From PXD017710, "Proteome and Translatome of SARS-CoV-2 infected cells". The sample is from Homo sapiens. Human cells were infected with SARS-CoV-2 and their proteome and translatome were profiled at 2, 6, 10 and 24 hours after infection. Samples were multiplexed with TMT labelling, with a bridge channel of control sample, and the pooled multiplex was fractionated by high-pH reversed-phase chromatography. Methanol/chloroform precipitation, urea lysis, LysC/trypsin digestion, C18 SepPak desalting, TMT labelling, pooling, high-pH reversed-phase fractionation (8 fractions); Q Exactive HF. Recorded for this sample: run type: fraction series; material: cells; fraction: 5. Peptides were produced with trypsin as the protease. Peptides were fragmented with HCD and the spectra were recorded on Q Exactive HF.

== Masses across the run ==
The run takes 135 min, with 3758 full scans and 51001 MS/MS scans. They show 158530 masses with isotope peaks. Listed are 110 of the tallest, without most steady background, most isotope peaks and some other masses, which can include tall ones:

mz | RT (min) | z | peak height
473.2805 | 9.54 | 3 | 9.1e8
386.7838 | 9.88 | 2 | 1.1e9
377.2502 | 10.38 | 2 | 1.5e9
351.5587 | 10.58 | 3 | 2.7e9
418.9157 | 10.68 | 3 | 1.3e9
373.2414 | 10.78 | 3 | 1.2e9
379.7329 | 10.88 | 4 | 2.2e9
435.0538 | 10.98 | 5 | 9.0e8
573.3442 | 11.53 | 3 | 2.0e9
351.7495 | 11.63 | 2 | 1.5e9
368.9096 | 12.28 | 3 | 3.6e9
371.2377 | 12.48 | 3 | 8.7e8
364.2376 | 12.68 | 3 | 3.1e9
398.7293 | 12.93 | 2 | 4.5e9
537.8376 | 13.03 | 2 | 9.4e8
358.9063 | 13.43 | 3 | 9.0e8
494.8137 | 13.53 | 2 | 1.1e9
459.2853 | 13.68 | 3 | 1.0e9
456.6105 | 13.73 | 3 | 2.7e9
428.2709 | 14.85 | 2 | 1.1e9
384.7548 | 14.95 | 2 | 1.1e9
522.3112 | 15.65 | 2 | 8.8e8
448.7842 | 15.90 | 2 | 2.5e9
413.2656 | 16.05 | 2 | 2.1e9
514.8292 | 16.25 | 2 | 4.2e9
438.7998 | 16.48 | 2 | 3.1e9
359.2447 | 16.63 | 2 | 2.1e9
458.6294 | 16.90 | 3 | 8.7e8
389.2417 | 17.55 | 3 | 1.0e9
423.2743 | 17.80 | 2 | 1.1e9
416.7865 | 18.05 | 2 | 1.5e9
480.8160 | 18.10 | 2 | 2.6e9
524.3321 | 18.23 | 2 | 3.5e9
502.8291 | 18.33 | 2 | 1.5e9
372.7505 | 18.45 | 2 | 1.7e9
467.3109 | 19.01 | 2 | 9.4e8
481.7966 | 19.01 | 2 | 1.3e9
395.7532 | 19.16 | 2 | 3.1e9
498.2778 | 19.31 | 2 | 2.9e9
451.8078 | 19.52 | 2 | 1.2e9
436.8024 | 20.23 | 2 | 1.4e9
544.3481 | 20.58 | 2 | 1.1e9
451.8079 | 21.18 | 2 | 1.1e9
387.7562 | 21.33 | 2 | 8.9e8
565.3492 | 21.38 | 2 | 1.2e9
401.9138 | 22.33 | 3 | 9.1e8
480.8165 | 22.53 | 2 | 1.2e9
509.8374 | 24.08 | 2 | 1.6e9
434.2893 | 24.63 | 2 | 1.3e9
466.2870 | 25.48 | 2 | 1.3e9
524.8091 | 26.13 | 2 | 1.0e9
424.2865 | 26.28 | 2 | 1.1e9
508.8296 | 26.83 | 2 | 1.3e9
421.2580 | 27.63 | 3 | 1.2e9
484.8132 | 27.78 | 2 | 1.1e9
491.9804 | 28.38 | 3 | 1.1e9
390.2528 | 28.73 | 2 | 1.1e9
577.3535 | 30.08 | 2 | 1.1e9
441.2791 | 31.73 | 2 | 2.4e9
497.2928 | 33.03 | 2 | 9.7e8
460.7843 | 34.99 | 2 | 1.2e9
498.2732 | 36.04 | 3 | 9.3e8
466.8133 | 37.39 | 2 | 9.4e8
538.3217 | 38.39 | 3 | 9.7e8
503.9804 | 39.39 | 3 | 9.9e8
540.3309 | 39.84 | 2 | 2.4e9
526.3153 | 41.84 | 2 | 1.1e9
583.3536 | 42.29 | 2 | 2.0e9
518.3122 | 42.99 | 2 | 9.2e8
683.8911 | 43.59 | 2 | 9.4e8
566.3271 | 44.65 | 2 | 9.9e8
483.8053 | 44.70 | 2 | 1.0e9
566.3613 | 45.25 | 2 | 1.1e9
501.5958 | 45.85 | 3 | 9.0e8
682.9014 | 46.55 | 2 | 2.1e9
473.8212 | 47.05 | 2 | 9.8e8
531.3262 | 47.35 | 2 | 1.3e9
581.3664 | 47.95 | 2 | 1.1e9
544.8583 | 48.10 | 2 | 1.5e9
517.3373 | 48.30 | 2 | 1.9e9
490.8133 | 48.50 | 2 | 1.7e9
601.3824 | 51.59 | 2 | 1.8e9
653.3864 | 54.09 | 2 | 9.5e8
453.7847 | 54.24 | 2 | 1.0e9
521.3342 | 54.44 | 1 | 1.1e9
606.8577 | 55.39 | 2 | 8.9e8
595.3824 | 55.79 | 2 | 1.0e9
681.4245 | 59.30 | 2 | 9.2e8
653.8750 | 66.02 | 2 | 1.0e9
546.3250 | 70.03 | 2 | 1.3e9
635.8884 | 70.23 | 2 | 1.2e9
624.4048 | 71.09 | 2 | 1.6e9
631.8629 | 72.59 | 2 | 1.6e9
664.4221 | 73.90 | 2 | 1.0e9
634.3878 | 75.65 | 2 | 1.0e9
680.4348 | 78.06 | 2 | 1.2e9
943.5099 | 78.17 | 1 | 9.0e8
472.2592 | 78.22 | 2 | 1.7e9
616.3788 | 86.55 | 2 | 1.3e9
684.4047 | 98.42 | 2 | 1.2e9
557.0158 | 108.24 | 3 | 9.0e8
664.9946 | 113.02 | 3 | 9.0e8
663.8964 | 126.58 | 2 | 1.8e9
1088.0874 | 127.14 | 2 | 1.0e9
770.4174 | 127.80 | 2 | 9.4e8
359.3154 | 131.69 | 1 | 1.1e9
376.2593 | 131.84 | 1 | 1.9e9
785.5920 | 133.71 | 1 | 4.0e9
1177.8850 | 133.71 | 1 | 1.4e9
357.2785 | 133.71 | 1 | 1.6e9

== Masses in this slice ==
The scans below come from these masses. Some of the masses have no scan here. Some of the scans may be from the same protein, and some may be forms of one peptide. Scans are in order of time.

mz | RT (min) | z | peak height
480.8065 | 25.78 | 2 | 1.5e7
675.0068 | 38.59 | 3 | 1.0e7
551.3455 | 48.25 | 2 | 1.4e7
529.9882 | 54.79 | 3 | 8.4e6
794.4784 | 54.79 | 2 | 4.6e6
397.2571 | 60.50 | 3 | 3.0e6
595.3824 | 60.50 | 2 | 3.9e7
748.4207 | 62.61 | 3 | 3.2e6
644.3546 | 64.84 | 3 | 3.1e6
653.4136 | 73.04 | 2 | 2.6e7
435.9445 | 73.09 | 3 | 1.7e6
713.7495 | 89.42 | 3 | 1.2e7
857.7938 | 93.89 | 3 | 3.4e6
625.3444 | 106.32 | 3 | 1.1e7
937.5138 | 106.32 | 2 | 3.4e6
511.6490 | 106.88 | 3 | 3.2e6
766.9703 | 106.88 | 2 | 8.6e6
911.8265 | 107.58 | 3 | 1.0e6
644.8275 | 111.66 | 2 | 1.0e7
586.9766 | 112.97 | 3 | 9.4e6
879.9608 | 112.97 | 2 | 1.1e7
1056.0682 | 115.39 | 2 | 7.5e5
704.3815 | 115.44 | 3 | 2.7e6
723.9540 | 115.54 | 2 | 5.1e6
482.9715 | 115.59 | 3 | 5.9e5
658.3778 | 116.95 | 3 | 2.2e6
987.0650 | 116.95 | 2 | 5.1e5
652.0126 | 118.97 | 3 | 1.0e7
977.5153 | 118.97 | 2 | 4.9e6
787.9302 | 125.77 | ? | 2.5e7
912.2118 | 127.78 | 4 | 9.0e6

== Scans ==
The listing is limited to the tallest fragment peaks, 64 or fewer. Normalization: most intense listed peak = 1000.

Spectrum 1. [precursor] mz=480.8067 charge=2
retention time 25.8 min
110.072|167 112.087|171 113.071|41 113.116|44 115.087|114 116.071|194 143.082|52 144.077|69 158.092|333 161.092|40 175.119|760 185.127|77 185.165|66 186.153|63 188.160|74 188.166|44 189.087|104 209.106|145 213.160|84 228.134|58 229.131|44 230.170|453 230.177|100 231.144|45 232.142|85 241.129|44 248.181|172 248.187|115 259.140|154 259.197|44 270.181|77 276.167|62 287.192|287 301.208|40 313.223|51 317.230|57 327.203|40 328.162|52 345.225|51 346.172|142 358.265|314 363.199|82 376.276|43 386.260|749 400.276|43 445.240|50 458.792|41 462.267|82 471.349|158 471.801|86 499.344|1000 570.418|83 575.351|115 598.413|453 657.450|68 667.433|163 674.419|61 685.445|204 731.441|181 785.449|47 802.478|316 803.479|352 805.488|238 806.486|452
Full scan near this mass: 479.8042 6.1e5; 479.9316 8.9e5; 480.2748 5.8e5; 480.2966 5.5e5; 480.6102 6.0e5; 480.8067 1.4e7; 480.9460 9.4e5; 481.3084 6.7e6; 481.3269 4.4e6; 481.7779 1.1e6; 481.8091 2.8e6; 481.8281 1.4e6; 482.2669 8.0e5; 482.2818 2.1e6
Best match: [TMT6plex]-GVIVSTR (confidence 0.99)
Protein: Pleiotropic regulator 1 (PLRG1, O43660)
Peak labels: {"112.09": "R-NH3 immonium", "158.09": "y1-NH3+", "161.09": "internal ST-CO", "175.12": "y1+", "185.17": "internal VI-CO", "189.09": "internal ST", "213.16": "internal VI", "230.17": "intact tag", "259.14": "y2-NH3+", "259.20": "a1+", "276.17": "y2+", "287.19": "b1+", "346.17": "y3-NH3+", "358.27": "a2+", "363.20": "y3+", "386.26": "b2+", "445.24": "y4-NH3+", "462.27": "y4+", "471.35": "a3+", "471.80": "prec-H2O++", "499.34": "b3+", "570.42": "a4+", "575.35": "y5+", "598.41": "b4+", "657.45": "a5+", "667.43": "b5-H2O+", "674.42": "y6+", "685.45": "b5+"}

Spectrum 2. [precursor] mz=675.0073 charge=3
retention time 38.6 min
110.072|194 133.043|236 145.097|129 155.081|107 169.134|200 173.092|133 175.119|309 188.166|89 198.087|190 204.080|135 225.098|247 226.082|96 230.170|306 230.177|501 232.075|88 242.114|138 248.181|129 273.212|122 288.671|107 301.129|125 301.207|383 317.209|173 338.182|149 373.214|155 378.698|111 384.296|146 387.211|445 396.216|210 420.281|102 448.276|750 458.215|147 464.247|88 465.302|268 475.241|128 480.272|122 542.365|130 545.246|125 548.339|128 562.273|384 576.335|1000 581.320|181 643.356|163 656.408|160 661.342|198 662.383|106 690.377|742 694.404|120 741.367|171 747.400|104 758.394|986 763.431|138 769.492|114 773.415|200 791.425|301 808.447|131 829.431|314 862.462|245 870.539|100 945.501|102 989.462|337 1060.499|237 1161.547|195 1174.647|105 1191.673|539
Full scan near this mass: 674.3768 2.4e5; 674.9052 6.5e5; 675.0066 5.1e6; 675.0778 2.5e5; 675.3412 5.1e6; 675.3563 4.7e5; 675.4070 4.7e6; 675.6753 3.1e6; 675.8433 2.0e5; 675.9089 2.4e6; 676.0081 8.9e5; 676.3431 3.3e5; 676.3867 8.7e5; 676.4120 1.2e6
Best match: [TMT6plex]-AFQNTATAC[Carbamidomethyl]APVSHYR (confidence 0.99)
Protein: Phosphorylated adapter RNA export protein (PHAX, Q9H814)
Peak labels: {"110.07": "H immonium", "133.04": "C(cam) immonium", "145.10": "internal TA-CO", "155.08": "internal TA-H2O", "173.09": "internal TA", "175.12": "y1+", "204.08": "internal AC[Carbamidomethyl]-CO", "225.10": "internal SH", "230.17": "intact tag", "232.08": "internal AC[Carbamidomethyl]", "273.21": "a1+", "301.13": "internal HY", "301.21": "b1+", "338.18": "y2+", "420.28": "a2+", "448.28": "b2+", "458.22": "y3-NH3+", "475.24": "y3+", "545.25": "y4-NH3+", "548.34": "a3+", "562.27": "y4+", "576.34": "b3+", "661.34": "y5+", "662.38": "a4+", "690.38": "b4+", "741.37": "y6-NH3+", "758.39": "y6+", "763.43": "a5+", "773.42": "b5-H2O+", "791.43": "b5+", "829.43": "y7+", "862.46": "b6+", "945.50": "b7-H2O+", "989.46": "y8+", "1060.50": "y9+", "1161.55": "y10+"}

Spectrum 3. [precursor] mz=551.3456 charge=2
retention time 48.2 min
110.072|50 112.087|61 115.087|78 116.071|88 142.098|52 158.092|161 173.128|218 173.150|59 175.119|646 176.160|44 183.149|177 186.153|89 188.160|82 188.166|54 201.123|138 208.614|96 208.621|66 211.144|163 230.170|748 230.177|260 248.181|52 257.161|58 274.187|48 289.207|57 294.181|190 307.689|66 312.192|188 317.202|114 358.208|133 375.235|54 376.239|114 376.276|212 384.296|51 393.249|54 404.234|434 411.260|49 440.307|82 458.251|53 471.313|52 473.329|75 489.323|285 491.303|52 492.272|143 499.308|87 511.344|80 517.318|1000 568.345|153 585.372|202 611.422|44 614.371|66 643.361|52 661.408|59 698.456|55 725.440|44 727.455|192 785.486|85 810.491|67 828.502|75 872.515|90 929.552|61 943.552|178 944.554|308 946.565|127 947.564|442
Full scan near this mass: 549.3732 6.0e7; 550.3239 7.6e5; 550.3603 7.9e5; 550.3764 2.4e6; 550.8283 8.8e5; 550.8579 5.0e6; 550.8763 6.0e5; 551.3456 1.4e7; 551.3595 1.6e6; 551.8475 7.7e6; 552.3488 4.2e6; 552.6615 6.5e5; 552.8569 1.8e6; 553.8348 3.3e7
Best match: [TMT6plex]-SSIPITVR (confidence 0.99)
Protein: DNA replication licensing factor MCM5 (MCM5, P33992)
Peak labels: {"112.09": "R-NH3 immonium", "158.09": "y1-NH3+", "173.13": "internal SI-CO", "175.12": "y1+", "183.15": "internal IP-CO", "201.12": "internal SI", "211.14": "internal IP", "230.17": "intact tag", "257.16": "y2-NH3+", "274.19": "y2+", "289.21": "a1+", "294.18": "internal PIT-H2O", "312.19": "internal PIT", "317.20": "b1+", "358.21": "y3-NH3+", "375.24": "y3+", "376.24": "a2+", "393.25": "y7++", "404.23": "b2+", "411.26": "internal SIPI", "489.32": "a3+", "499.31": "b3-H2O+", "517.32": "b3+", "568.35": "y5-NH3+", "585.37": "y5+", "614.37": "b4+", "698.46": "y6+", "727.46": "b5+", "785.49": "y7+", "810.49": "b6-H2O+", "828.50": "b6+"}

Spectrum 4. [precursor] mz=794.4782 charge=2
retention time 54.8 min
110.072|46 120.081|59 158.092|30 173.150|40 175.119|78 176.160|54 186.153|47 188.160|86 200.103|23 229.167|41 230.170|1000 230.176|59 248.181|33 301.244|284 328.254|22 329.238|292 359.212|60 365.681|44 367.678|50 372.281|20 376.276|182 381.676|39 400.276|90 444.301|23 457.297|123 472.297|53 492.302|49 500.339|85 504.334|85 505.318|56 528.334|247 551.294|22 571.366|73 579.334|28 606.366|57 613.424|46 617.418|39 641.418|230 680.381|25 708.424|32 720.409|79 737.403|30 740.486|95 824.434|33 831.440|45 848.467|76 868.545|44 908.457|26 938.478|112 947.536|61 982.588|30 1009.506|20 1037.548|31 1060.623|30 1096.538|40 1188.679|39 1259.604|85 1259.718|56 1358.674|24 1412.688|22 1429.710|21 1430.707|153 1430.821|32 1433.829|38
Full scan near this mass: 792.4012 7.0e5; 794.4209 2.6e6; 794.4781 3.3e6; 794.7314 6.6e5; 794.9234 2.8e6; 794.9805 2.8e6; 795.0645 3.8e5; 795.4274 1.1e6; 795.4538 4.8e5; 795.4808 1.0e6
Best match: [TMT6plex]-VAGALVQNTEK[TMT6plex] (confidence 0.99)
Protein: Serine/threonine-protein phosphatase 6 regulatory subunit 1 (PPP6R1, Q9UPN7)
Peak labels: {"200.10": "internal AGA", "230.17": "intact tag", "301.24": "a1+", "329.24": "b1+", "372.28": "a2+", "376.28": "y1+", "400.28": "b2+", "457.30": "b3+", "500.34": "a4+", "505.32": "y2+", "528.33": "b4+", "606.37": "y3+", "613.42": "a5+", "641.42": "b5+", "720.41": "y4+", "740.49": "b6+", "831.44": "y5-NH3+", "848.47": "y5+", "868.55": "b7+", "947.54": "y6+", "982.59": "b8+", "1060.62": "y7+", "1188.68": "y9+", "1259.72": "y10+"}

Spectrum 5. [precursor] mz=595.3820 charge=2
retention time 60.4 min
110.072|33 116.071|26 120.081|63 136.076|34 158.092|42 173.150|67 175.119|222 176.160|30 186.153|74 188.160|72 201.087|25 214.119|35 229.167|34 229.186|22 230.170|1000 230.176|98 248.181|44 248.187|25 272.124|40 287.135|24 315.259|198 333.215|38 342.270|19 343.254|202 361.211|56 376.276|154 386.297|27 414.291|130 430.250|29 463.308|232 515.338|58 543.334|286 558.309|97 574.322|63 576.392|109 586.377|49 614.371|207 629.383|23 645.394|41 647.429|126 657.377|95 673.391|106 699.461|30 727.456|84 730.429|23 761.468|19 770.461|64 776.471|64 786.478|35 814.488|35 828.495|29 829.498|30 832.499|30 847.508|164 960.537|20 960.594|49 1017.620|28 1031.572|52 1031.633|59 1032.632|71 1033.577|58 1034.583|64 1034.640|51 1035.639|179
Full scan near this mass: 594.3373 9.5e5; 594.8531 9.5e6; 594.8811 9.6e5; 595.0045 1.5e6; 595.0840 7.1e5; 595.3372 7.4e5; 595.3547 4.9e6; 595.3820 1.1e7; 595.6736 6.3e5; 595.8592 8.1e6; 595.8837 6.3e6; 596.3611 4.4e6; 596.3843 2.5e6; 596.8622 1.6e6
Best match: [TMT6plex]-IAEALSK[TMT6plex] (confidence 0.99)
Protein: DNA replication licensing factor MCM5 (MCM5, P33992)
Peak labels: {"230.17": "intact tag", "272.12": "internal AEA", "315.26": "a1+", "343.25": "b1+", "376.28": "y1+", "386.30": "a2+", "414.29": "b2+", "463.31": "y2+", "515.34": "a3+", "543.33": "b3+", "576.39": "y3+", "586.38": "prec-H2O++", "614.37": "b4+", "647.43": "y4+", "699.46": "a5+", "727.46": "b5+", "776.47": "y5+", "814.49": "b6+", "829.50": "y6-H2O+", "847.51": "y6+"}
Another precursor seems to contribute: [TMT6plex]-MVGGVLVER [z=2] - y1+ 175.12, b4+ 574.32, b5+ 673.39, b6+ 786.48, y8+ 828.50

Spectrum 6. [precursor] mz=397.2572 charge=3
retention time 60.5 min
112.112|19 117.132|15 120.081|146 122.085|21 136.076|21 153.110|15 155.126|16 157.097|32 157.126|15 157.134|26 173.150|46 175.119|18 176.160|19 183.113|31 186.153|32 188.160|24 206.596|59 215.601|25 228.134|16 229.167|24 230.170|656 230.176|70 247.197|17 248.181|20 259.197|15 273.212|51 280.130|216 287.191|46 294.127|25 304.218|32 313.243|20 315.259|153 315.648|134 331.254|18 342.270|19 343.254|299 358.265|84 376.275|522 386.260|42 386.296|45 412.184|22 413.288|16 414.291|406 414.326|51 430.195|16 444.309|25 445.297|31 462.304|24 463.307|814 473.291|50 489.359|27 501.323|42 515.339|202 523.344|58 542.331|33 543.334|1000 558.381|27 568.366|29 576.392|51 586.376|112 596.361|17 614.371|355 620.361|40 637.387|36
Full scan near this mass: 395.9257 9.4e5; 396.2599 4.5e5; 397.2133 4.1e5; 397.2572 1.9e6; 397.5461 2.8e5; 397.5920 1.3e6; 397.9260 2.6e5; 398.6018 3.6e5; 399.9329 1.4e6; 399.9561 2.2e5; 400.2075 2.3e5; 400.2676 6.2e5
Same neutral mass as scan 5, at another charge and at about the same time. Recurring here: scan 5's b1+, b2+, b3+, b4+, y1+, y2+ and y3+.
Best match: [TMT6plex]-IAEALSK[TMT6plex] (confidence 0.99)
Protein: DNA replication licensing factor MCM5 (MCM5, P33992)
Peak labels: {"230.17": "intact tag", "315.26": "a1+", "343.25": "b1+", "358.27": "y1-H2O+", "376.28": "y1+", "386.30": "a2+", "414.29": "b2+", "445.30": "y2-H2O+", "463.31": "y2+", "515.34": "a3+", "543.33": "b3+", "558.38": "y3-H2O+", "576.39": "y3+", "586.38": "a4+", "596.36": "b4-H2O+", "614.37": "b4+"}

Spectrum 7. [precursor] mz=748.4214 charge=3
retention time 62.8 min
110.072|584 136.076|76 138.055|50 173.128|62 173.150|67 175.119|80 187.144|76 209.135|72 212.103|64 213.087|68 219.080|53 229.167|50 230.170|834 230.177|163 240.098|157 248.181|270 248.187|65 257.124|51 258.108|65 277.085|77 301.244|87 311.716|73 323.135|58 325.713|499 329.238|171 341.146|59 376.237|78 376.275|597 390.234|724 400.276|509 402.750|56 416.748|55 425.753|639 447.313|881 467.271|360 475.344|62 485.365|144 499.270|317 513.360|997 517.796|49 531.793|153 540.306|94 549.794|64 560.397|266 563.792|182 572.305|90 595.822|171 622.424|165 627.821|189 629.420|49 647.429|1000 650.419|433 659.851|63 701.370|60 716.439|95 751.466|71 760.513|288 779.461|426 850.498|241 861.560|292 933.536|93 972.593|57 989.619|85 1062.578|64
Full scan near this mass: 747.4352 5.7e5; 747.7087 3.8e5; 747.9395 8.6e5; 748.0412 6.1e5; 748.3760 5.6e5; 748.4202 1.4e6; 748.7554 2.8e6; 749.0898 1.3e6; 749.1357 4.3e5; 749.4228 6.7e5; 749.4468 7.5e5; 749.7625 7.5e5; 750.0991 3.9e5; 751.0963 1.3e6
Best match: [TMT6plex]-VAIHEAM[Oxidation]EQQTISIAK[TMT6plex] (confidence 0.99)
Protein: DNA replication licensing factor MCM5 (MCM5, P33992)
Peak labels: {"110.07": "H immonium", "219.08": "internal AM[Oxidation]", "230.17": "intact tag", "240.10": "internal EQ-H2O", "257.12": "internal QQ", "258.11": "internal EQ", "277.09": "internal M[Oxidation]E", "301.24": "a1+", "325.71": "b4++", "329.24": "b1+", "376.28": "y1+", "390.23": "b5++", "400.28": "b2+", "416.75": "b6-H2O++", "425.75": "b6++", "447.31": "y2+", "485.37": "a3+", "499.27": "b7++", "513.36": "b3+", "560.40": "y3+", "563.79": "b8++", "622.42": "a4+", "627.82": "b9++", "629.42": "y4-H2O+", "647.43": "y4+", "650.42": "b4+", "751.47": "a5+", "760.51": "y5+", "779.46": "b5+", "850.50": "b6+", "861.56": "y6+", "933.54": "b7-CH4SO+", "972.59": "y7-NH3+", "989.62": "y7+", "1062.58": "b8-CH4SO+"}

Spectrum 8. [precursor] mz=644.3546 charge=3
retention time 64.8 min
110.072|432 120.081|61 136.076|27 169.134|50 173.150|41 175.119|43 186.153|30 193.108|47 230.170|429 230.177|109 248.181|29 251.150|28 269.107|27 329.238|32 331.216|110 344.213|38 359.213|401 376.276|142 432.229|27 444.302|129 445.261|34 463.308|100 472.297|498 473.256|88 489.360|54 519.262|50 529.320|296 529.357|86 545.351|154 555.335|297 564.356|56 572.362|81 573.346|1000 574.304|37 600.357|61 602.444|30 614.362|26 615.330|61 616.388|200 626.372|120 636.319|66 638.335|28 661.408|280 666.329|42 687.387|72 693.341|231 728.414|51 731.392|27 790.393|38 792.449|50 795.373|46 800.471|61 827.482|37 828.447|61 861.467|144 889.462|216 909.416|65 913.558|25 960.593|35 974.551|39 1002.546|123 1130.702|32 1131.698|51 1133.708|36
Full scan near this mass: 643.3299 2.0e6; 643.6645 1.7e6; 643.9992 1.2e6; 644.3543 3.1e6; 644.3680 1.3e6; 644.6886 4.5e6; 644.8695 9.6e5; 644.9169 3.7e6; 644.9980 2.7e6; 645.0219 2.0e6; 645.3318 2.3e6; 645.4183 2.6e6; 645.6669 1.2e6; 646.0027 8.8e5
Best match: [TMT6plex]-NEYGPVLHMPTSK[TMT6plex] (confidence 0.99)
Protein: Pleiotropic regulator 1 (PLRG1, O43660)
Peak labels: {"110.07": "H immonium", "136.08": "Y immonium", "230.17": "intact tag", "344.21": "b1+", "376.28": "y1+", "445.26": "a2+", "463.31": "y2+", "473.26": "b2+", "564.36": "y3+", "636.32": "b3+", "661.41": "y4+", "693.34": "b4+", "790.39": "b5+", "792.45": "y5+", "861.47": "a6+", "889.46": "b6+", "974.55": "a7+", "1002.55": "b7+"}

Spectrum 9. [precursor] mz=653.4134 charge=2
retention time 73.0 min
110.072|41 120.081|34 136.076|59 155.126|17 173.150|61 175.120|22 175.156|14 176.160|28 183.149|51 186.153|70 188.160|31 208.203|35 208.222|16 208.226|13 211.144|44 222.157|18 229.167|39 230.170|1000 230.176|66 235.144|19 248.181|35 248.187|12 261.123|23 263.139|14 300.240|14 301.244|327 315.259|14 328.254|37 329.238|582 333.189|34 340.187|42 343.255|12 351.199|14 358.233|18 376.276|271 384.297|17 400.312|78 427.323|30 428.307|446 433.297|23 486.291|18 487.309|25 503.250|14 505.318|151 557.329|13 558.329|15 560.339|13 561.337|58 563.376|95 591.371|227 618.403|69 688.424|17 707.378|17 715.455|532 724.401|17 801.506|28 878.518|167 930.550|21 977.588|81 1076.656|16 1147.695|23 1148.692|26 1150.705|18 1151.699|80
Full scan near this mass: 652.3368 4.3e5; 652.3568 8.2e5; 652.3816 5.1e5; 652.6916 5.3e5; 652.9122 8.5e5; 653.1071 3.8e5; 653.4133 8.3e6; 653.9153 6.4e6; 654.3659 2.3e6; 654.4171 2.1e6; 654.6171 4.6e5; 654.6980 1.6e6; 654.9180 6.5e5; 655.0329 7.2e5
Best match: [TMT6plex]-VVYPLEK[TMT6plex] (confidence 0.99)
Protein: H/ACA ribonucleoprotein complex subunit DKC1 (DKC1, O60832)
Peak labels: {"136.08": "Y immonium", "183.15": "internal PL-CO", "211.14": "internal PL", "230.17": "intact tag", "235.14": "internal VY-CO", "261.12": "internal YP", "263.14": "internal VY", "301.24": "a1+", "329.24": "b1+", "340.19": "internal PLE", "358.23": "y4++", "376.28": "y1+", "400.31": "a2+", "428.31": "b2+", "487.31": "y2-H2O+", "503.25": "internal YPLE", "505.32": "y2+", "563.38": "a3+", "591.37": "b3+", "618.40": "y3+", "688.42": "b4+", "715.46": "y4+", "801.51": "b5+", "878.52": "y5+", "930.55": "b6+", "977.59": "y6+"}

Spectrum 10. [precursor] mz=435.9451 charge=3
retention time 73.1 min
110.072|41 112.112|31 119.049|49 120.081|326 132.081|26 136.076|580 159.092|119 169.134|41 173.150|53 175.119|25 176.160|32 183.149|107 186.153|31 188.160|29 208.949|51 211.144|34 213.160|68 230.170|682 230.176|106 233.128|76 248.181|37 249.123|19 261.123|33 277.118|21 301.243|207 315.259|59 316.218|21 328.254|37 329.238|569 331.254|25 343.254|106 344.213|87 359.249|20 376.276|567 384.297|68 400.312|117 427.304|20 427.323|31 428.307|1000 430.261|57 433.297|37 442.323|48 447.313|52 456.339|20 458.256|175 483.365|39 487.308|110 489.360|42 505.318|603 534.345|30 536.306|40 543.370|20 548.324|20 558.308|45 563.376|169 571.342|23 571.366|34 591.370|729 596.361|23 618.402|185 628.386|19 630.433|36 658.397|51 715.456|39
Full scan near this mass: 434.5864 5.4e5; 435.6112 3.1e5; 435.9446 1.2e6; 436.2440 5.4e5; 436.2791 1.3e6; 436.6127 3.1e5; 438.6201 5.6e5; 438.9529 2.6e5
Same neutral mass as scan 9, in a different charge state and at about the same time. The peaks in common include scan 9's b1+, b2+, b3+, y1+, y2+, y3+ and y4+.
Best match: [TMT6plex]-VVYPLEK[TMT6plex] (confidence 0.99)
Protein: H/ACA ribonucleoprotein complex subunit DKC1 (DKC1, O60832)
Peak labels: {"136.08": "Y immonium", "183.15": "internal PL-CO", "211.14": "internal PL", "230.17": "intact tag", "233.13": "internal YP-CO", "261.12": "internal YP", "301.24": "a1+", "329.24": "b1+", "359.25": "y1-NH3+", "376.28": "y1+", "400.31": "a2+", "428.31": "b2+", "487.31": "y2-H2O+", "505.32": "y2+", "563.38": "a3+", "591.37": "b3+", "618.40": "y3+", "715.46": "y4+"}

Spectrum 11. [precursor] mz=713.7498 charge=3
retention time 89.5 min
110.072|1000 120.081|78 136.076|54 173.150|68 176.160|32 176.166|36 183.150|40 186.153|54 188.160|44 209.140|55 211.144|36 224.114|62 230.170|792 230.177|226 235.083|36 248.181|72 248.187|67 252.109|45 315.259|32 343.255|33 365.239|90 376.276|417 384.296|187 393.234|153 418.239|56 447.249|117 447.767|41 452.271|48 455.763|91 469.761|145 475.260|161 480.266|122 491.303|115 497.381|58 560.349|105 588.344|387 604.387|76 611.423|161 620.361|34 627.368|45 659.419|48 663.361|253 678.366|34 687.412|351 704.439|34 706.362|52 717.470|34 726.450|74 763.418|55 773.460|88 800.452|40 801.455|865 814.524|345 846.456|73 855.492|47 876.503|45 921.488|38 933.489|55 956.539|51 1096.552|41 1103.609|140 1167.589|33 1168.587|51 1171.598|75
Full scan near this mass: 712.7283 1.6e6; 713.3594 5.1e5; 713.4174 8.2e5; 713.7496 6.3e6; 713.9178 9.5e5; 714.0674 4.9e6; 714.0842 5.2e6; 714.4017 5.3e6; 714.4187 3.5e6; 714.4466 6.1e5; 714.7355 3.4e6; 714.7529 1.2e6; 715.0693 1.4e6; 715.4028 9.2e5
Best match: [TMT6plex]-YSPEFK[TMT6plex]DPLIDK[TMT6plex] (confidence 0.99)
Protein: Small ribosomal subunit protein uS7m (MRPS7, Q9Y2R9)
Peak labels: {"120.08": "F immonium", "136.08": "Y immonium", "230.17": "intact tag", "365.24": "a1+", "376.28": "y1+", "393.23": "b1+", "452.27": "a2+", "480.27": "b2+", "491.30": "y2+", "604.39": "y3+", "620.36": "internal FK[TMT6plex]D", "663.36": "b7++", "678.37": "a4+", "706.36": "b4+", "717.47": "y4+", "814.52": "y5+", "846.46": "internal PEFK[TMT6plex]D"}

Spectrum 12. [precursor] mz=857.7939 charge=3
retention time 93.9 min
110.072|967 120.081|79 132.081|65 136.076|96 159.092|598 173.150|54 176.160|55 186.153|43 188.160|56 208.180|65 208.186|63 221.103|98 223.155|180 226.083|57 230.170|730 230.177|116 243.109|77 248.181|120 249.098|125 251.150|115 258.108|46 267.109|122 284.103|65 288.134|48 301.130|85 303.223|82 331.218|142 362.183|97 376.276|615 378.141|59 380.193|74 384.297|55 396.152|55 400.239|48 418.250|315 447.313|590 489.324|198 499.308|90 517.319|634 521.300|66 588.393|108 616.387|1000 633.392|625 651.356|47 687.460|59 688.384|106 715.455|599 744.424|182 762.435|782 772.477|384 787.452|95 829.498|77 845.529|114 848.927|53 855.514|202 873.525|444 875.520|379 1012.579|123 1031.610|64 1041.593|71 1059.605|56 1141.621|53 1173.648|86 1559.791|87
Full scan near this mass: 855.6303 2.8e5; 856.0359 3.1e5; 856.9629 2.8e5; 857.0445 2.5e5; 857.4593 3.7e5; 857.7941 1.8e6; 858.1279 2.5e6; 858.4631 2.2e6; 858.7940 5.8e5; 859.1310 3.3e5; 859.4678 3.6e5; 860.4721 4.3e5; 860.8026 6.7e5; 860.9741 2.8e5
Best match: [TMT6plex]-TSVVVGTWNQEEHIEWAK[TMT6plex] (confidence 0.99)
Protein: Endoplasmic reticulum lectin 1 (ERLEC1, Q96DZ1)
Peak labels: {"110.07": "H immonium", "159.09": "W immonium", "223.16": "internal HI-CO", "230.17": "intact tag", "243.11": "internal NQ", "249.10": "internal EH-H2O", "251.15": "internal HI", "258.11": "internal QE", "267.11": "internal EH", "288.13": "internal TW", "301.13": "internal WN", "303.22": "a1+", "331.22": "b1+", "362.18": "internal EHI-H2O", "376.28": "y1+", "378.14": "internal EEH-H2O", "380.19": "internal EHI", "396.15": "internal EEH", "400.24": "b2-H2O+", "418.25": "b2+", "447.31": "y2+", "489.32": "a3+", "499.31": "b3-H2O+", "517.32": "b3+", "588.39": "a4+", "616.39": "b4+", "633.39": "y3+", "687.46": "a5+", "715.46": "b5+", "744.42": "y4-H2O+", "762.44": "y4+", "772.48": "b6+", "845.53": "a7+", "848.93": "b13++", "855.51": "b7-H2O+", "873.53": "b7+", "875.52": "y5+", "1012.58": "y6+", "1031.61": "a8+", "1041.59": "b8-H2O+", "1059.61": "b8+", "1141.62": "y7+", "1173.65": "b9+", "1559.79": "b12+"}

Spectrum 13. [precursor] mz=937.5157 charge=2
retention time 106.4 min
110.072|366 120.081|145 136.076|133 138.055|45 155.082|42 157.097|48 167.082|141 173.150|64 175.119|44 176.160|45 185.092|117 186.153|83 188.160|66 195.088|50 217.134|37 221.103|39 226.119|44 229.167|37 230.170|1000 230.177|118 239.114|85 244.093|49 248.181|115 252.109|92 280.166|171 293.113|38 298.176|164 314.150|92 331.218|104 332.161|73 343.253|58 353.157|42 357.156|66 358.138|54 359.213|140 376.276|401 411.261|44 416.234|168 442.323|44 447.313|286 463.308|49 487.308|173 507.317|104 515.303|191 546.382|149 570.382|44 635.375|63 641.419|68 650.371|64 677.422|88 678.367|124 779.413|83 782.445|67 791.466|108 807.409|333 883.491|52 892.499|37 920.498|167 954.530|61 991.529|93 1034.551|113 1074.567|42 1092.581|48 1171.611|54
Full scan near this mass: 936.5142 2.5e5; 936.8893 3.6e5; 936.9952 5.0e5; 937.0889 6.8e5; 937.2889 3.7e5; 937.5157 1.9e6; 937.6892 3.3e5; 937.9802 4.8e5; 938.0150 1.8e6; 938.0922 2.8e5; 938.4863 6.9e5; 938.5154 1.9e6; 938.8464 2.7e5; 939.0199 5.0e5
Best match: [TMT6plex]-EGVYELATFQMK[TMT6plex] (confidence 0.99)
Protein: Protein NipSnap homolog 3A (NIPSNAP3A, Q9UFN0)
Peak labels: {"120.08": "F immonium", "136.08": "Y immonium", "230.17": "intact tag", "331.22": "a1+", "359.21": "b1+", "376.28": "y1+", "416.23": "b2+", "487.31": "a3+", "507.32": "y2+", "515.30": "b3+", "635.38": "y3+", "650.37": "a4+", "678.37": "b4+", "779.41": "a5+", "782.45": "y4+", "807.41": "b5+", "883.49": "y5+", "892.50": "a6+", "920.50": "b6+", "954.53": "y6+", "991.53": "b7+", "1074.57": "b8-H2O+", "1092.58": "b8+"}

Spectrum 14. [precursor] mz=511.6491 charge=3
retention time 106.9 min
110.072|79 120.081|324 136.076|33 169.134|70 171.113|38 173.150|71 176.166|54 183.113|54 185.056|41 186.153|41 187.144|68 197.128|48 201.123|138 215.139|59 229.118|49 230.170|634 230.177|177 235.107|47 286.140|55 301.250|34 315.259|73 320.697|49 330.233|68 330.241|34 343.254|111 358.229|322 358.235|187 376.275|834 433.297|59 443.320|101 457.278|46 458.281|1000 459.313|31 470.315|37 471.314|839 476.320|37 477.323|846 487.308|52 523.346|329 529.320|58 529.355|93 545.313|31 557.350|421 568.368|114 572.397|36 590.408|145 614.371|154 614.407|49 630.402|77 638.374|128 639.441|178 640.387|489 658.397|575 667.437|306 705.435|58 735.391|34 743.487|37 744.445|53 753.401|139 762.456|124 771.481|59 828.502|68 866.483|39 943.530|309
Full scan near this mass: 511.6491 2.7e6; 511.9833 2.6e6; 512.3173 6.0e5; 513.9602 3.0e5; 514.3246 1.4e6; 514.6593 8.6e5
Best match: [TMT6plex]-LDVTLGDLTK[TMT6plex] (confidence 0.99)
Protein: Phosphatidylinositol 3,4,5-trisphosphate 5-phosphatase 2 (INPPL1, O15357)
Peak labels: {"171.11": "internal LG", "183.11": "internal VT-H2O", "187.14": "internal TL-CO", "197.13": "internal TL-H2O", "201.12": "internal VT", "215.14": "internal TL", "229.12": "internal DL", "230.17": "intact tag", "286.14": "internal LGD", "315.26": "a1+", "343.25": "b1+", "376.28": "y1+", "458.28": "b2+", "459.31": "y2-H2O+", "477.32": "y2+", "529.36": "a3+", "557.35": "b3+", "572.40": "y3-H2O+", "590.41": "y3+", "630.40": "a4+", "640.39": "b4-H2O+", "658.40": "b4+", "705.44": "y4+", "743.49": "a5+", "744.45": "y5-H2O+", "762.46": "y5+", "771.48": "b5+", "828.50": "b6+", "943.53": "b7+"}

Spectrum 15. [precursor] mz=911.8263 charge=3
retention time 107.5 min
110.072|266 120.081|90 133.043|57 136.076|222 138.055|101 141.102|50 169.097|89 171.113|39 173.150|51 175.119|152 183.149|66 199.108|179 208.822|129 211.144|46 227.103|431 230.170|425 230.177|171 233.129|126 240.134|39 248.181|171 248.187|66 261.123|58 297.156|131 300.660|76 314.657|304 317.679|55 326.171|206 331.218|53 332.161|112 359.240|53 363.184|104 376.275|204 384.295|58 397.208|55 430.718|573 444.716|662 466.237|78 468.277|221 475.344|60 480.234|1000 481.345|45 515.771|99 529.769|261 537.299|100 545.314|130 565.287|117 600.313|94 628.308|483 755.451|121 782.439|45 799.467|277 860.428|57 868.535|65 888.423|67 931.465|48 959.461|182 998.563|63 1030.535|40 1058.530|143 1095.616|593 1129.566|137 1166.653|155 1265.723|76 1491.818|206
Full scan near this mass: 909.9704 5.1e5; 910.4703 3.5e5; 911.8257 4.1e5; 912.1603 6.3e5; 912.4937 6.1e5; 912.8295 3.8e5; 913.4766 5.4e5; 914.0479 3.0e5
Best match: [TMT6plex]-THC[Carbamidomethyl]PYAVALPEVAPAQPLTEALR (confidence 0.99)
Protein: Integrator complex assembly factor BRAT1 (BRAT1, Q6PJG6)
Peak labels: {"110.07": "H immonium", "133.04": "C(cam) immonium", "136.08": "Y immonium", "141.10": "internal AP-CO", "169.10": "internal AP", "171.11": "internal AV", "175.12": "y1+", "183.15": "internal LP-CO", "199.11": "internal PE-CO", "211.14": "internal LP", "227.10": "internal PE", "230.17": "intact tag", "233.13": "internal PY-CO", "240.13": "internal APA", "261.12": "internal PY", "297.16": "internal PAQ", "314.66": "b3++", "326.17": "internal PEV", "331.22": "b1+", "332.16": "internal PYA", "359.24": "y3+", "363.18": "b4++", "397.21": "internal PEVA", "444.72": "b5++", "468.28": "b2+", "480.23": "b6++", "529.77": "b7++", "565.29": "b8++", "600.31": "a3+", "628.31": "b3+", "782.44": "y7-NH3+", "799.47": "y7+", "860.43": "a5+", "888.42": "b5+", "931.47": "a6+", "959.46": "b6+", "998.56": "y9+", "1030.54": "a7+", "1058.53": "b7+", "1095.62": "y10+", "1129.57": "b8+", "1166.65": "y11+", "1265.72": "y12+", "1491.82": "y14+"}

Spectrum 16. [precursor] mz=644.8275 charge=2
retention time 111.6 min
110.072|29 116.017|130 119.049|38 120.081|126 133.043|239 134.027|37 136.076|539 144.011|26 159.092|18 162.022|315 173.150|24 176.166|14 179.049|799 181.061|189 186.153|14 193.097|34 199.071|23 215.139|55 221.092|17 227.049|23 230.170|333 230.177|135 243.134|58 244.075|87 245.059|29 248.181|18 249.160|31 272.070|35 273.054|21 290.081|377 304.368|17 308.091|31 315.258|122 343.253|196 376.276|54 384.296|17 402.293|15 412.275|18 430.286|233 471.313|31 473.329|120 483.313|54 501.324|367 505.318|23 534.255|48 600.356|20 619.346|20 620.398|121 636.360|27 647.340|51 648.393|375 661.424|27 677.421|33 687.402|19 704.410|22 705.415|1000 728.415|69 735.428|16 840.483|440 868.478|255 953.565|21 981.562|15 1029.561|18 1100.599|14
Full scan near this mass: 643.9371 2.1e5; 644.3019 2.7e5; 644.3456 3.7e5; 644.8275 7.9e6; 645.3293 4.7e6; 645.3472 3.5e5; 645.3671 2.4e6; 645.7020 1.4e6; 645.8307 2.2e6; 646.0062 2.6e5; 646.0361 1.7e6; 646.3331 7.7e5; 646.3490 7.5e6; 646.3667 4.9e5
Best match: [TMT6plex]-ISAFGYLEC[Carbamidomethyl] (confidence 0.99)
Protein: Rho-related GTP-binding protein RhoC (RHOC, P08134)
Peak labels: {"120.08": "F immonium", "133.04": "C(cam) immonium", "136.08": "Y immonium", "179.05": "y1+", "193.10": "internal GY-CO", "215.14": "internal LE-CO", "221.09": "internal GY", "230.17": "intact tag", "243.13": "internal LE", "290.08": "y2-H2O+", "308.09": "y2+", "315.26": "a1+", "343.25": "b1+", "402.29": "a2+", "412.28": "b2-H2O+", "430.29": "b2+", "473.33": "a3+", "483.31": "b3-H2O+", "501.32": "b3+", "620.40": "a4+", "648.39": "b4+", "677.42": "a5+", "687.40": "b5-H2O+", "705.42": "b5+", "840.48": "a6+", "868.48": "b6+", "953.57": "a7+", "981.56": "b7+"}

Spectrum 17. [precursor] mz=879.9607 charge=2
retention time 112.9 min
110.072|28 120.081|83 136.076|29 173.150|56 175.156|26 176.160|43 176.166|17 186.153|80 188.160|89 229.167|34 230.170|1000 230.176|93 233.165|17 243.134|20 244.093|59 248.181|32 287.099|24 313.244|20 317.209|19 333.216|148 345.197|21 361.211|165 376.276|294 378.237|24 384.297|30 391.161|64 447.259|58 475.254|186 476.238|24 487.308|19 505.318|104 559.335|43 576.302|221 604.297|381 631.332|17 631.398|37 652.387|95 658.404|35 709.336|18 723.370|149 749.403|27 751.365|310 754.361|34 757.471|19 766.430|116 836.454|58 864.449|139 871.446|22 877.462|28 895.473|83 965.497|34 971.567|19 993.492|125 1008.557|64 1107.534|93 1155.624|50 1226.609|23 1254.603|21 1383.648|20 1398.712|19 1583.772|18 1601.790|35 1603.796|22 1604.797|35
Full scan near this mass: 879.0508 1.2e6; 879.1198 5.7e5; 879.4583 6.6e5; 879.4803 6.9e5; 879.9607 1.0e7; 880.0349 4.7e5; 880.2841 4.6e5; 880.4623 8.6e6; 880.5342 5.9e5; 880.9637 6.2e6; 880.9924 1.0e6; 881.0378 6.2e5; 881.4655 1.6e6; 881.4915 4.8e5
Best match: [TMT6plex]-MNEFLENFEK[TMT6plex] (confidence 0.99)
Protein: Protein NipSnap homolog 3A (NIPSNAP3A, Q9UFN0)
Peak labels: {"120.08": "F immonium", "230.17": "intact tag", "243.13": "internal LE", "244.09": "internal NE", "333.22": "a1+", "361.21": "b1+", "376.28": "y1+", "391.16": "internal NEF", "447.26": "a2+", "475.25": "b2+", "487.31": "y2-H2O+", "505.32": "y2+", "576.30": "a3+", "604.30": "b3+", "652.39": "y3+", "723.37": "a4+", "749.40": "y4-NH3+", "751.37": "b4+", "766.43": "y4+", "836.45": "a5+", "864.45": "b5+", "871.45": "prec-NH3++", "877.46": "y5-H2O+", "895.47": "y5+", "965.50": "a6+", "993.49": "b6+", "1008.56": "y6+", "1107.53": "b7+", "1155.62": "y7+", "1226.61": "a8+", "1254.60": "b8+", "1383.65": "b9+", "1398.71": "y9+"}

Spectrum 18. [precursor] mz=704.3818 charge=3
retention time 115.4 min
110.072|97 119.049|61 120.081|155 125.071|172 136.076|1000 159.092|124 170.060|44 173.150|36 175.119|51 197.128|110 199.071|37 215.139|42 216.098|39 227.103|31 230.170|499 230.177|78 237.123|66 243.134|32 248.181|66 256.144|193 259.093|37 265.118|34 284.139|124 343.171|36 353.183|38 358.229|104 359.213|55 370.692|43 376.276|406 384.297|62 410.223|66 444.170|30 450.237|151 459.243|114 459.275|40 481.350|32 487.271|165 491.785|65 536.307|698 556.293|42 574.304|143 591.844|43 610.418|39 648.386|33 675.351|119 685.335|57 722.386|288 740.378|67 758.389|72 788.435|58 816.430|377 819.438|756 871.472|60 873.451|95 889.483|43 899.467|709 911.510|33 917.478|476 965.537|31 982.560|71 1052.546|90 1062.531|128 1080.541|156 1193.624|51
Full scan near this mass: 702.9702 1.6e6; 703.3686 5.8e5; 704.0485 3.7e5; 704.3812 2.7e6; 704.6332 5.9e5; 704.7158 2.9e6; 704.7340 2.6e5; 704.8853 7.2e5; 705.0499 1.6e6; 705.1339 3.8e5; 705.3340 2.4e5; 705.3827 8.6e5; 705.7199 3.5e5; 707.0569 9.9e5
Best match: [TMT6plex]-QESEITYLVPWC[Carbamidomethyl]K[TMT6plex] (confidence 0.99)
Protein: Protein NipSnap homolog 3A (NIPSNAP3A, Q9UFN0)
Peak labels: {"136.08": "Y immonium", "159.09": "W immonium", "197.13": "internal VP", "215.14": "internal IT", "230.17": "intact tag", "237.12": "internal TY-CO", "243.13": "internal EI", "256.14": "internal PW-CO", "265.12": "internal TY", "284.14": "internal PW", "353.18": "y3-NH3++", "358.23": "b1+", "376.28": "y1+", "410.22": "y4++", "444.17": "internal PWC[Carbamidomethyl]", "459.28": "a2+", "487.27": "b2+", "536.31": "y2+", "556.29": "b3-H2O+", "574.30": "b3+", "685.34": "b4-H2O+", "722.39": "y3+", "788.44": "a5+", "816.43": "b5+", "819.44": "y4+", "889.48": "a6+", "899.47": "b6-H2O+", "917.48": "b6+", "1052.55": "a7+", "1062.53": "b7-H2O+", "1080.54": "b7+", "1193.62": "b8+"}

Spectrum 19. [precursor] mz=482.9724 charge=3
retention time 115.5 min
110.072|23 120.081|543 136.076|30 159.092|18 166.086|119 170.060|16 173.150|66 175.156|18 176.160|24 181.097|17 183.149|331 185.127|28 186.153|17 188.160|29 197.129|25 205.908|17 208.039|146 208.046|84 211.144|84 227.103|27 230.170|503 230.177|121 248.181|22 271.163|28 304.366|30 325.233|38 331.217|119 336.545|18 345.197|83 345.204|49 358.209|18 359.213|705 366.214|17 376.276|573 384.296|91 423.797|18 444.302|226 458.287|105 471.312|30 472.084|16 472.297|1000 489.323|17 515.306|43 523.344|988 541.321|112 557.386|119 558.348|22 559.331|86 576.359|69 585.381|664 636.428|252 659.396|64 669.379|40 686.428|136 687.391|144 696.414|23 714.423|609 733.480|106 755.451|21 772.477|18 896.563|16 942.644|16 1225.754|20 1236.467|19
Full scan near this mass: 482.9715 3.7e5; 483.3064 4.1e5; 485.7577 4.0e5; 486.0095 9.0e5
Best match: [TMT6plex]-ELLEPLFK[TMT6plex] (confidence 0.99)
Protein: Endoplasmic reticulum lectin 1 (ERLEC1, Q96DZ1)
Peak labels: {"120.08": "F immonium", "183.15": "internal PL-CO", "211.14": "internal PL", "227.10": "internal EP", "230.17": "intact tag", "331.22": "a1+", "358.21": "internal PLF", "359.21": "b1+", "376.28": "y1+", "444.30": "a2+", "472.30": "b2+", "523.34": "y2+", "557.39": "a3+", "585.38": "b3+", "636.43": "y3+", "686.43": "a4+", "696.41": "b4-H2O+", "714.42": "b4+", "733.48": "y4+"}

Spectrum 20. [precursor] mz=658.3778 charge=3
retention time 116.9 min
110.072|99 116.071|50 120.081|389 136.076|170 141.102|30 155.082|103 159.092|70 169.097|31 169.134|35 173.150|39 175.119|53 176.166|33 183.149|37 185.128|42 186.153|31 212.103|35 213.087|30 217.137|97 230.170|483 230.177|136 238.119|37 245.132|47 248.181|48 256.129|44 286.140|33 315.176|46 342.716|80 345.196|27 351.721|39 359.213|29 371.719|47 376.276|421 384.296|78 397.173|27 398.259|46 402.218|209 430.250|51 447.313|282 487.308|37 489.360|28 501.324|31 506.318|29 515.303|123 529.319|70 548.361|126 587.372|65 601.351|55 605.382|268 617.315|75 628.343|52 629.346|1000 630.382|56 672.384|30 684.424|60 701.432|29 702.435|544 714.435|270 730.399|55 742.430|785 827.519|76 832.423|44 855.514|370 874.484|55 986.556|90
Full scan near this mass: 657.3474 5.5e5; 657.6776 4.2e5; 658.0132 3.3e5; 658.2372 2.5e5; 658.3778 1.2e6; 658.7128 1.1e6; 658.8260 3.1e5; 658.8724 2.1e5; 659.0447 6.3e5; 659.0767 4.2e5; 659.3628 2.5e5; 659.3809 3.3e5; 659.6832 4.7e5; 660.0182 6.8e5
Best match: [TMT6plex]-GDINLLMLGDPGTAK[TMT6plex] (confidence 0.99)
Protein: DNA replication licensing factor MCM5 (MCM5, P33992)
Peak labels: {"155.08": "internal PG", "213.09": "internal DP", "217.14": "internal LM-CO", "230.17": "intact tag", "238.12": "internal PGT-H2O", "245.13": "internal LM", "256.13": "internal PGT", "286.14": "internal LGD", "342.72": "y5-H2O++", "351.72": "y5++", "376.28": "y1+", "402.22": "b2+", "447.31": "y2+", "487.31": "a3+", "515.30": "b3+", "548.36": "y3+", "587.37": "y4-H2O+", "601.35": "a4+", "605.38": "y4+", "629.35": "b4+", "684.42": "y5-H2O+", "702.44": "y5+", "714.44": "a5+", "742.43": "b5+", "827.52": "a6+", "855.51": "b6+", "874.48": "y7+", "986.56": "b7+"}

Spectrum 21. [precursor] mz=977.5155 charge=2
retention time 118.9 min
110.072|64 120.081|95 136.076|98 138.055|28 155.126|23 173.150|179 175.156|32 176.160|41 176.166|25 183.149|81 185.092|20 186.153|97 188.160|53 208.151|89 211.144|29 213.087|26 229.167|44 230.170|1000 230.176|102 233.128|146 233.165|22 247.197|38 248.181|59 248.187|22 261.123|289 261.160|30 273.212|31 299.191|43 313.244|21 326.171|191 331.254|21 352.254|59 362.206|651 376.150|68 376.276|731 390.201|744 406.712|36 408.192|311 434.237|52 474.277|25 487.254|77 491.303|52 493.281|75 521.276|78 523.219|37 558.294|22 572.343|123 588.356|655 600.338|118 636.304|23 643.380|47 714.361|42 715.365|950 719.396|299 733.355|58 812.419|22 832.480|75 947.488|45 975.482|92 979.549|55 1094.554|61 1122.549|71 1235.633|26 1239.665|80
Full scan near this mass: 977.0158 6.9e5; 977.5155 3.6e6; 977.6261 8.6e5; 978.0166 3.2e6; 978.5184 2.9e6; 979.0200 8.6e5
Best match: [TMT6plex]-C[Carbamidomethyl]PLDPYFIMPDK[TMT6plex] (confidence 0.99)
Protein: DNA replication licensing factor MCM5 (MCM5, P33992)
Peak labels: {"120.08": "F immonium", "136.08": "Y immonium", "183.15": "internal PL-CO", "185.09": "internal DP-CO", "211.14": "internal PL", "213.09": "internal DP", "230.17": "intact tag", "233.13": "internal PY-CO", "233.17": "internal FI-CO", "261.12": "internal PY", "261.16": "internal FI", "326.17": "internal PLD", "362.21": "a1+", "376.15": "internal DPY", "376.28": "y1+", "390.20": "b1+", "408.19": "internal PYF", "474.28": "y2-NH3+", "487.25": "b2+", "491.30": "y2+", "521.28": "internal PYFI", "523.22": "internal DPYF", "572.34": "a3+", "588.36": "y3+", "600.34": "b3+", "715.37": "b4+", "719.40": "y4+", "733.36": "internal PLDPYF", "812.42": "b5+", "832.48": "y5+", "947.49": "a6+", "975.48": "b6+", "979.55": "y6+", "1094.55": "a7+", "1122.55": "b7+", "1235.63": "b8+", "1239.67": "y8+"}

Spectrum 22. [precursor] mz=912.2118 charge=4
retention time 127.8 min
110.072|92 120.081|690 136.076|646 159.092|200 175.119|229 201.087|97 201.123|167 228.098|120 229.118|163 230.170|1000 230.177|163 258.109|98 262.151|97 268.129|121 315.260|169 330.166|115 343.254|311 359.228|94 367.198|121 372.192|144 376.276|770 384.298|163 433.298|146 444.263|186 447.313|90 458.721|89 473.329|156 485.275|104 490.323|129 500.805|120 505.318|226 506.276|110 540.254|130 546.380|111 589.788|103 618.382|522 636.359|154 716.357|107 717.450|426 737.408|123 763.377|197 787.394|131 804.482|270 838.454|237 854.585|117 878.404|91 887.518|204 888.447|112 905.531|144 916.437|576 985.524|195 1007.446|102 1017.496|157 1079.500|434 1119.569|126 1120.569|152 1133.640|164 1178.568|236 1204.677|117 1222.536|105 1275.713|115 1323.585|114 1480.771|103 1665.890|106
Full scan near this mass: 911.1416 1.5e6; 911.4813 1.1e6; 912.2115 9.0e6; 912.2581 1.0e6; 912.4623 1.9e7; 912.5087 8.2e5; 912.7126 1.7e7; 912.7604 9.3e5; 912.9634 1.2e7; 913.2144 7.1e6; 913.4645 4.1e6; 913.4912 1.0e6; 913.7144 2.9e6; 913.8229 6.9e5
Best match: [TMT6plex]-LFQVSTLDAALSGTLSGVEGFTSQEDQEMLSR (confidence 0.99)
Protein: DNA replication licensing factor MCM5 (MCM5, P33992)
Peak labels: {"120.08": "F immonium", "175.12": "y1+", "230.17": "intact tag", "258.11": "internal DAA", "262.15": "y2+", "315.26": "a1+", "330.17": "internal TLD", "343.25": "b1+", "490.32": "b2+", "506.28": "y4+", "618.38": "b3+", "717.45": "b4+", "763.38": "y6+", "804.48": "b5+", "878.40": "y7+", "887.52": "b6-H2O+", "905.53": "b6+", "1007.45": "y8+", "1133.64": "b8+", "1204.68": "b9+", "1222.54": "y10+", "1275.71": "b10+", "1323.59": "y11+"}

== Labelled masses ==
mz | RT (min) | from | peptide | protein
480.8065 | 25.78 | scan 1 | [TMT6plex]-GVIVSTR | PLRG1
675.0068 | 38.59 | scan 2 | [TMT6plex]-AFQNTATAC[Carbamidomethyl]APVSHYR | PHAX
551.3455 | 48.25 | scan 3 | [TMT6plex]-SSIPITVR | MCM5
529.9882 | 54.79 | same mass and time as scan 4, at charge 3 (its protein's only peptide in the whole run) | [TMT6plex]-VAGALVQNTEK[TMT6plex] | PPP6R1 (rests on one peptide)
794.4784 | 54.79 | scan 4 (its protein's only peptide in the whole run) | [TMT6plex]-VAGALVQNTEK[TMT6plex] | PPP6R1 (rests on one peptide)
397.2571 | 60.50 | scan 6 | [TMT6plex]-IAEALSK[TMT6plex] | MCM5
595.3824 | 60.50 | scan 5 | [TMT6plex]-IAEALSK[TMT6plex] | MCM5
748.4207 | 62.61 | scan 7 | [TMT6plex]-VAIHEAM[Oxidation]EQQTISIAK[TMT6plex] | MCM5
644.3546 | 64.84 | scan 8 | [TMT6plex]-NEYGPVLHMPTSK[TMT6plex] | PLRG1
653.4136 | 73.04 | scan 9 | [TMT6plex]-VVYPLEK[TMT6plex] | DKC1
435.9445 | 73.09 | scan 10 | [TMT6plex]-VVYPLEK[TMT6plex] | DKC1
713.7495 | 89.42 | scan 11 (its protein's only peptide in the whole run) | [TMT6plex]-YSPEFK[TMT6plex]DPLIDK[TMT6plex] | MRPS7 (rests on one peptide)
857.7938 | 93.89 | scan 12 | [TMT6plex]-TSVVVGTWNQEEHIEWAK[TMT6plex] | ERLEC1
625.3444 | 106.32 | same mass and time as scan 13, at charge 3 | [TMT6plex]-EGVYELATFQMK[TMT6plex] | NIPSNAP3A
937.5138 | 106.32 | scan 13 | [TMT6plex]-EGVYELATFQMK[TMT6plex] | NIPSNAP3A
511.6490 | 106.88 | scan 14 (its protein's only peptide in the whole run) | [TMT6plex]-LDVTLGDLTK[TMT6plex] | INPPL1 (rests on one peptide)
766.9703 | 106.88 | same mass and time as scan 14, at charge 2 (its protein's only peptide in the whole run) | [TMT6plex]-LDVTLGDLTK[TMT6plex] | INPPL1 (rests on one peptide)
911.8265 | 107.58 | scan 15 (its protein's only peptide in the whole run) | [TMT6plex]-THC[Carbamidomethyl]PYAVALPEVAPAQPLTEALR | BRAT1 (rests on one peptide)
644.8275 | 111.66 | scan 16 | [TMT6plex]-ISAFGYLEC[Carbamidomethyl] | RHOC
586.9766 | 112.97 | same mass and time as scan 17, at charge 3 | [TMT6plex]-MNEFLENFEK[TMT6plex] | NIPSNAP3A
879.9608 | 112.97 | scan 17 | [TMT6plex]-MNEFLENFEK[TMT6plex] | NIPSNAP3A
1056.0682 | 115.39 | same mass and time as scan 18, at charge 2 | [TMT6plex]-QESEITYLVPWC[Carbamidomethyl]K[TMT6plex] | NIPSNAP3A
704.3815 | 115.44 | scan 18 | [TMT6plex]-QESEITYLVPWC[Carbamidomethyl]K[TMT6plex] | NIPSNAP3A
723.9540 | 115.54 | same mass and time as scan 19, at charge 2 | [TMT6plex]-ELLEPLFK[TMT6plex] | ERLEC1
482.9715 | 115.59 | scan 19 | [TMT6plex]-ELLEPLFK[TMT6plex] | ERLEC1
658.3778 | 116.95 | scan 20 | [TMT6plex]-GDINLLMLGDPGTAK[TMT6plex] | MCM5
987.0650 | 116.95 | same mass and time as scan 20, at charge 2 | [TMT6plex]-GDINLLMLGDPGTAK[TMT6plex] | MCM5
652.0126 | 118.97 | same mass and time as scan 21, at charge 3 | [TMT6plex]-C[Carbamidomethyl]PLDPYFIMPDK[TMT6plex] | MCM5
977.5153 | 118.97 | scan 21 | [TMT6plex]-C[Carbamidomethyl]PLDPYFIMPDK[TMT6plex] | MCM5
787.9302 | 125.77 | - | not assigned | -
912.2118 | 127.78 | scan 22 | [TMT6plex]-LFQVSTLDAALSGTLSGVEGFTSQEDQEMLSR | MCM5

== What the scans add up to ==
- Scans 1 and 8: 2 peptides of Pleiotropic regulator 1 (PLRG1, O43660). These scans cover residues 50-62 and 251-257 of its 514 residues.
- Scans 3, 5, 6, 7, 20, 21 and 22: 6 peptides of DNA replication licensing factor MCM5 (MCM5, P33992). These scans cover residues 207-218, 373-387, 456-471, 604-611, 619-625 and 643-674 of its 734 residues.
- Scans 12 and 19: 2 peptides of Endoplasmic reticulum lectin 1 (ERLEC1, Q96DZ1). These scans cover residues 102-109 and 374-391 of its 483 residues.
- Scans 13, 17 and 18: 3 peptides of Protein NipSnap homolog 3A (NIPSNAP3A, Q9UFN0). These scans cover residues 49-58, 124-136 and 143-154 of its 247 residues.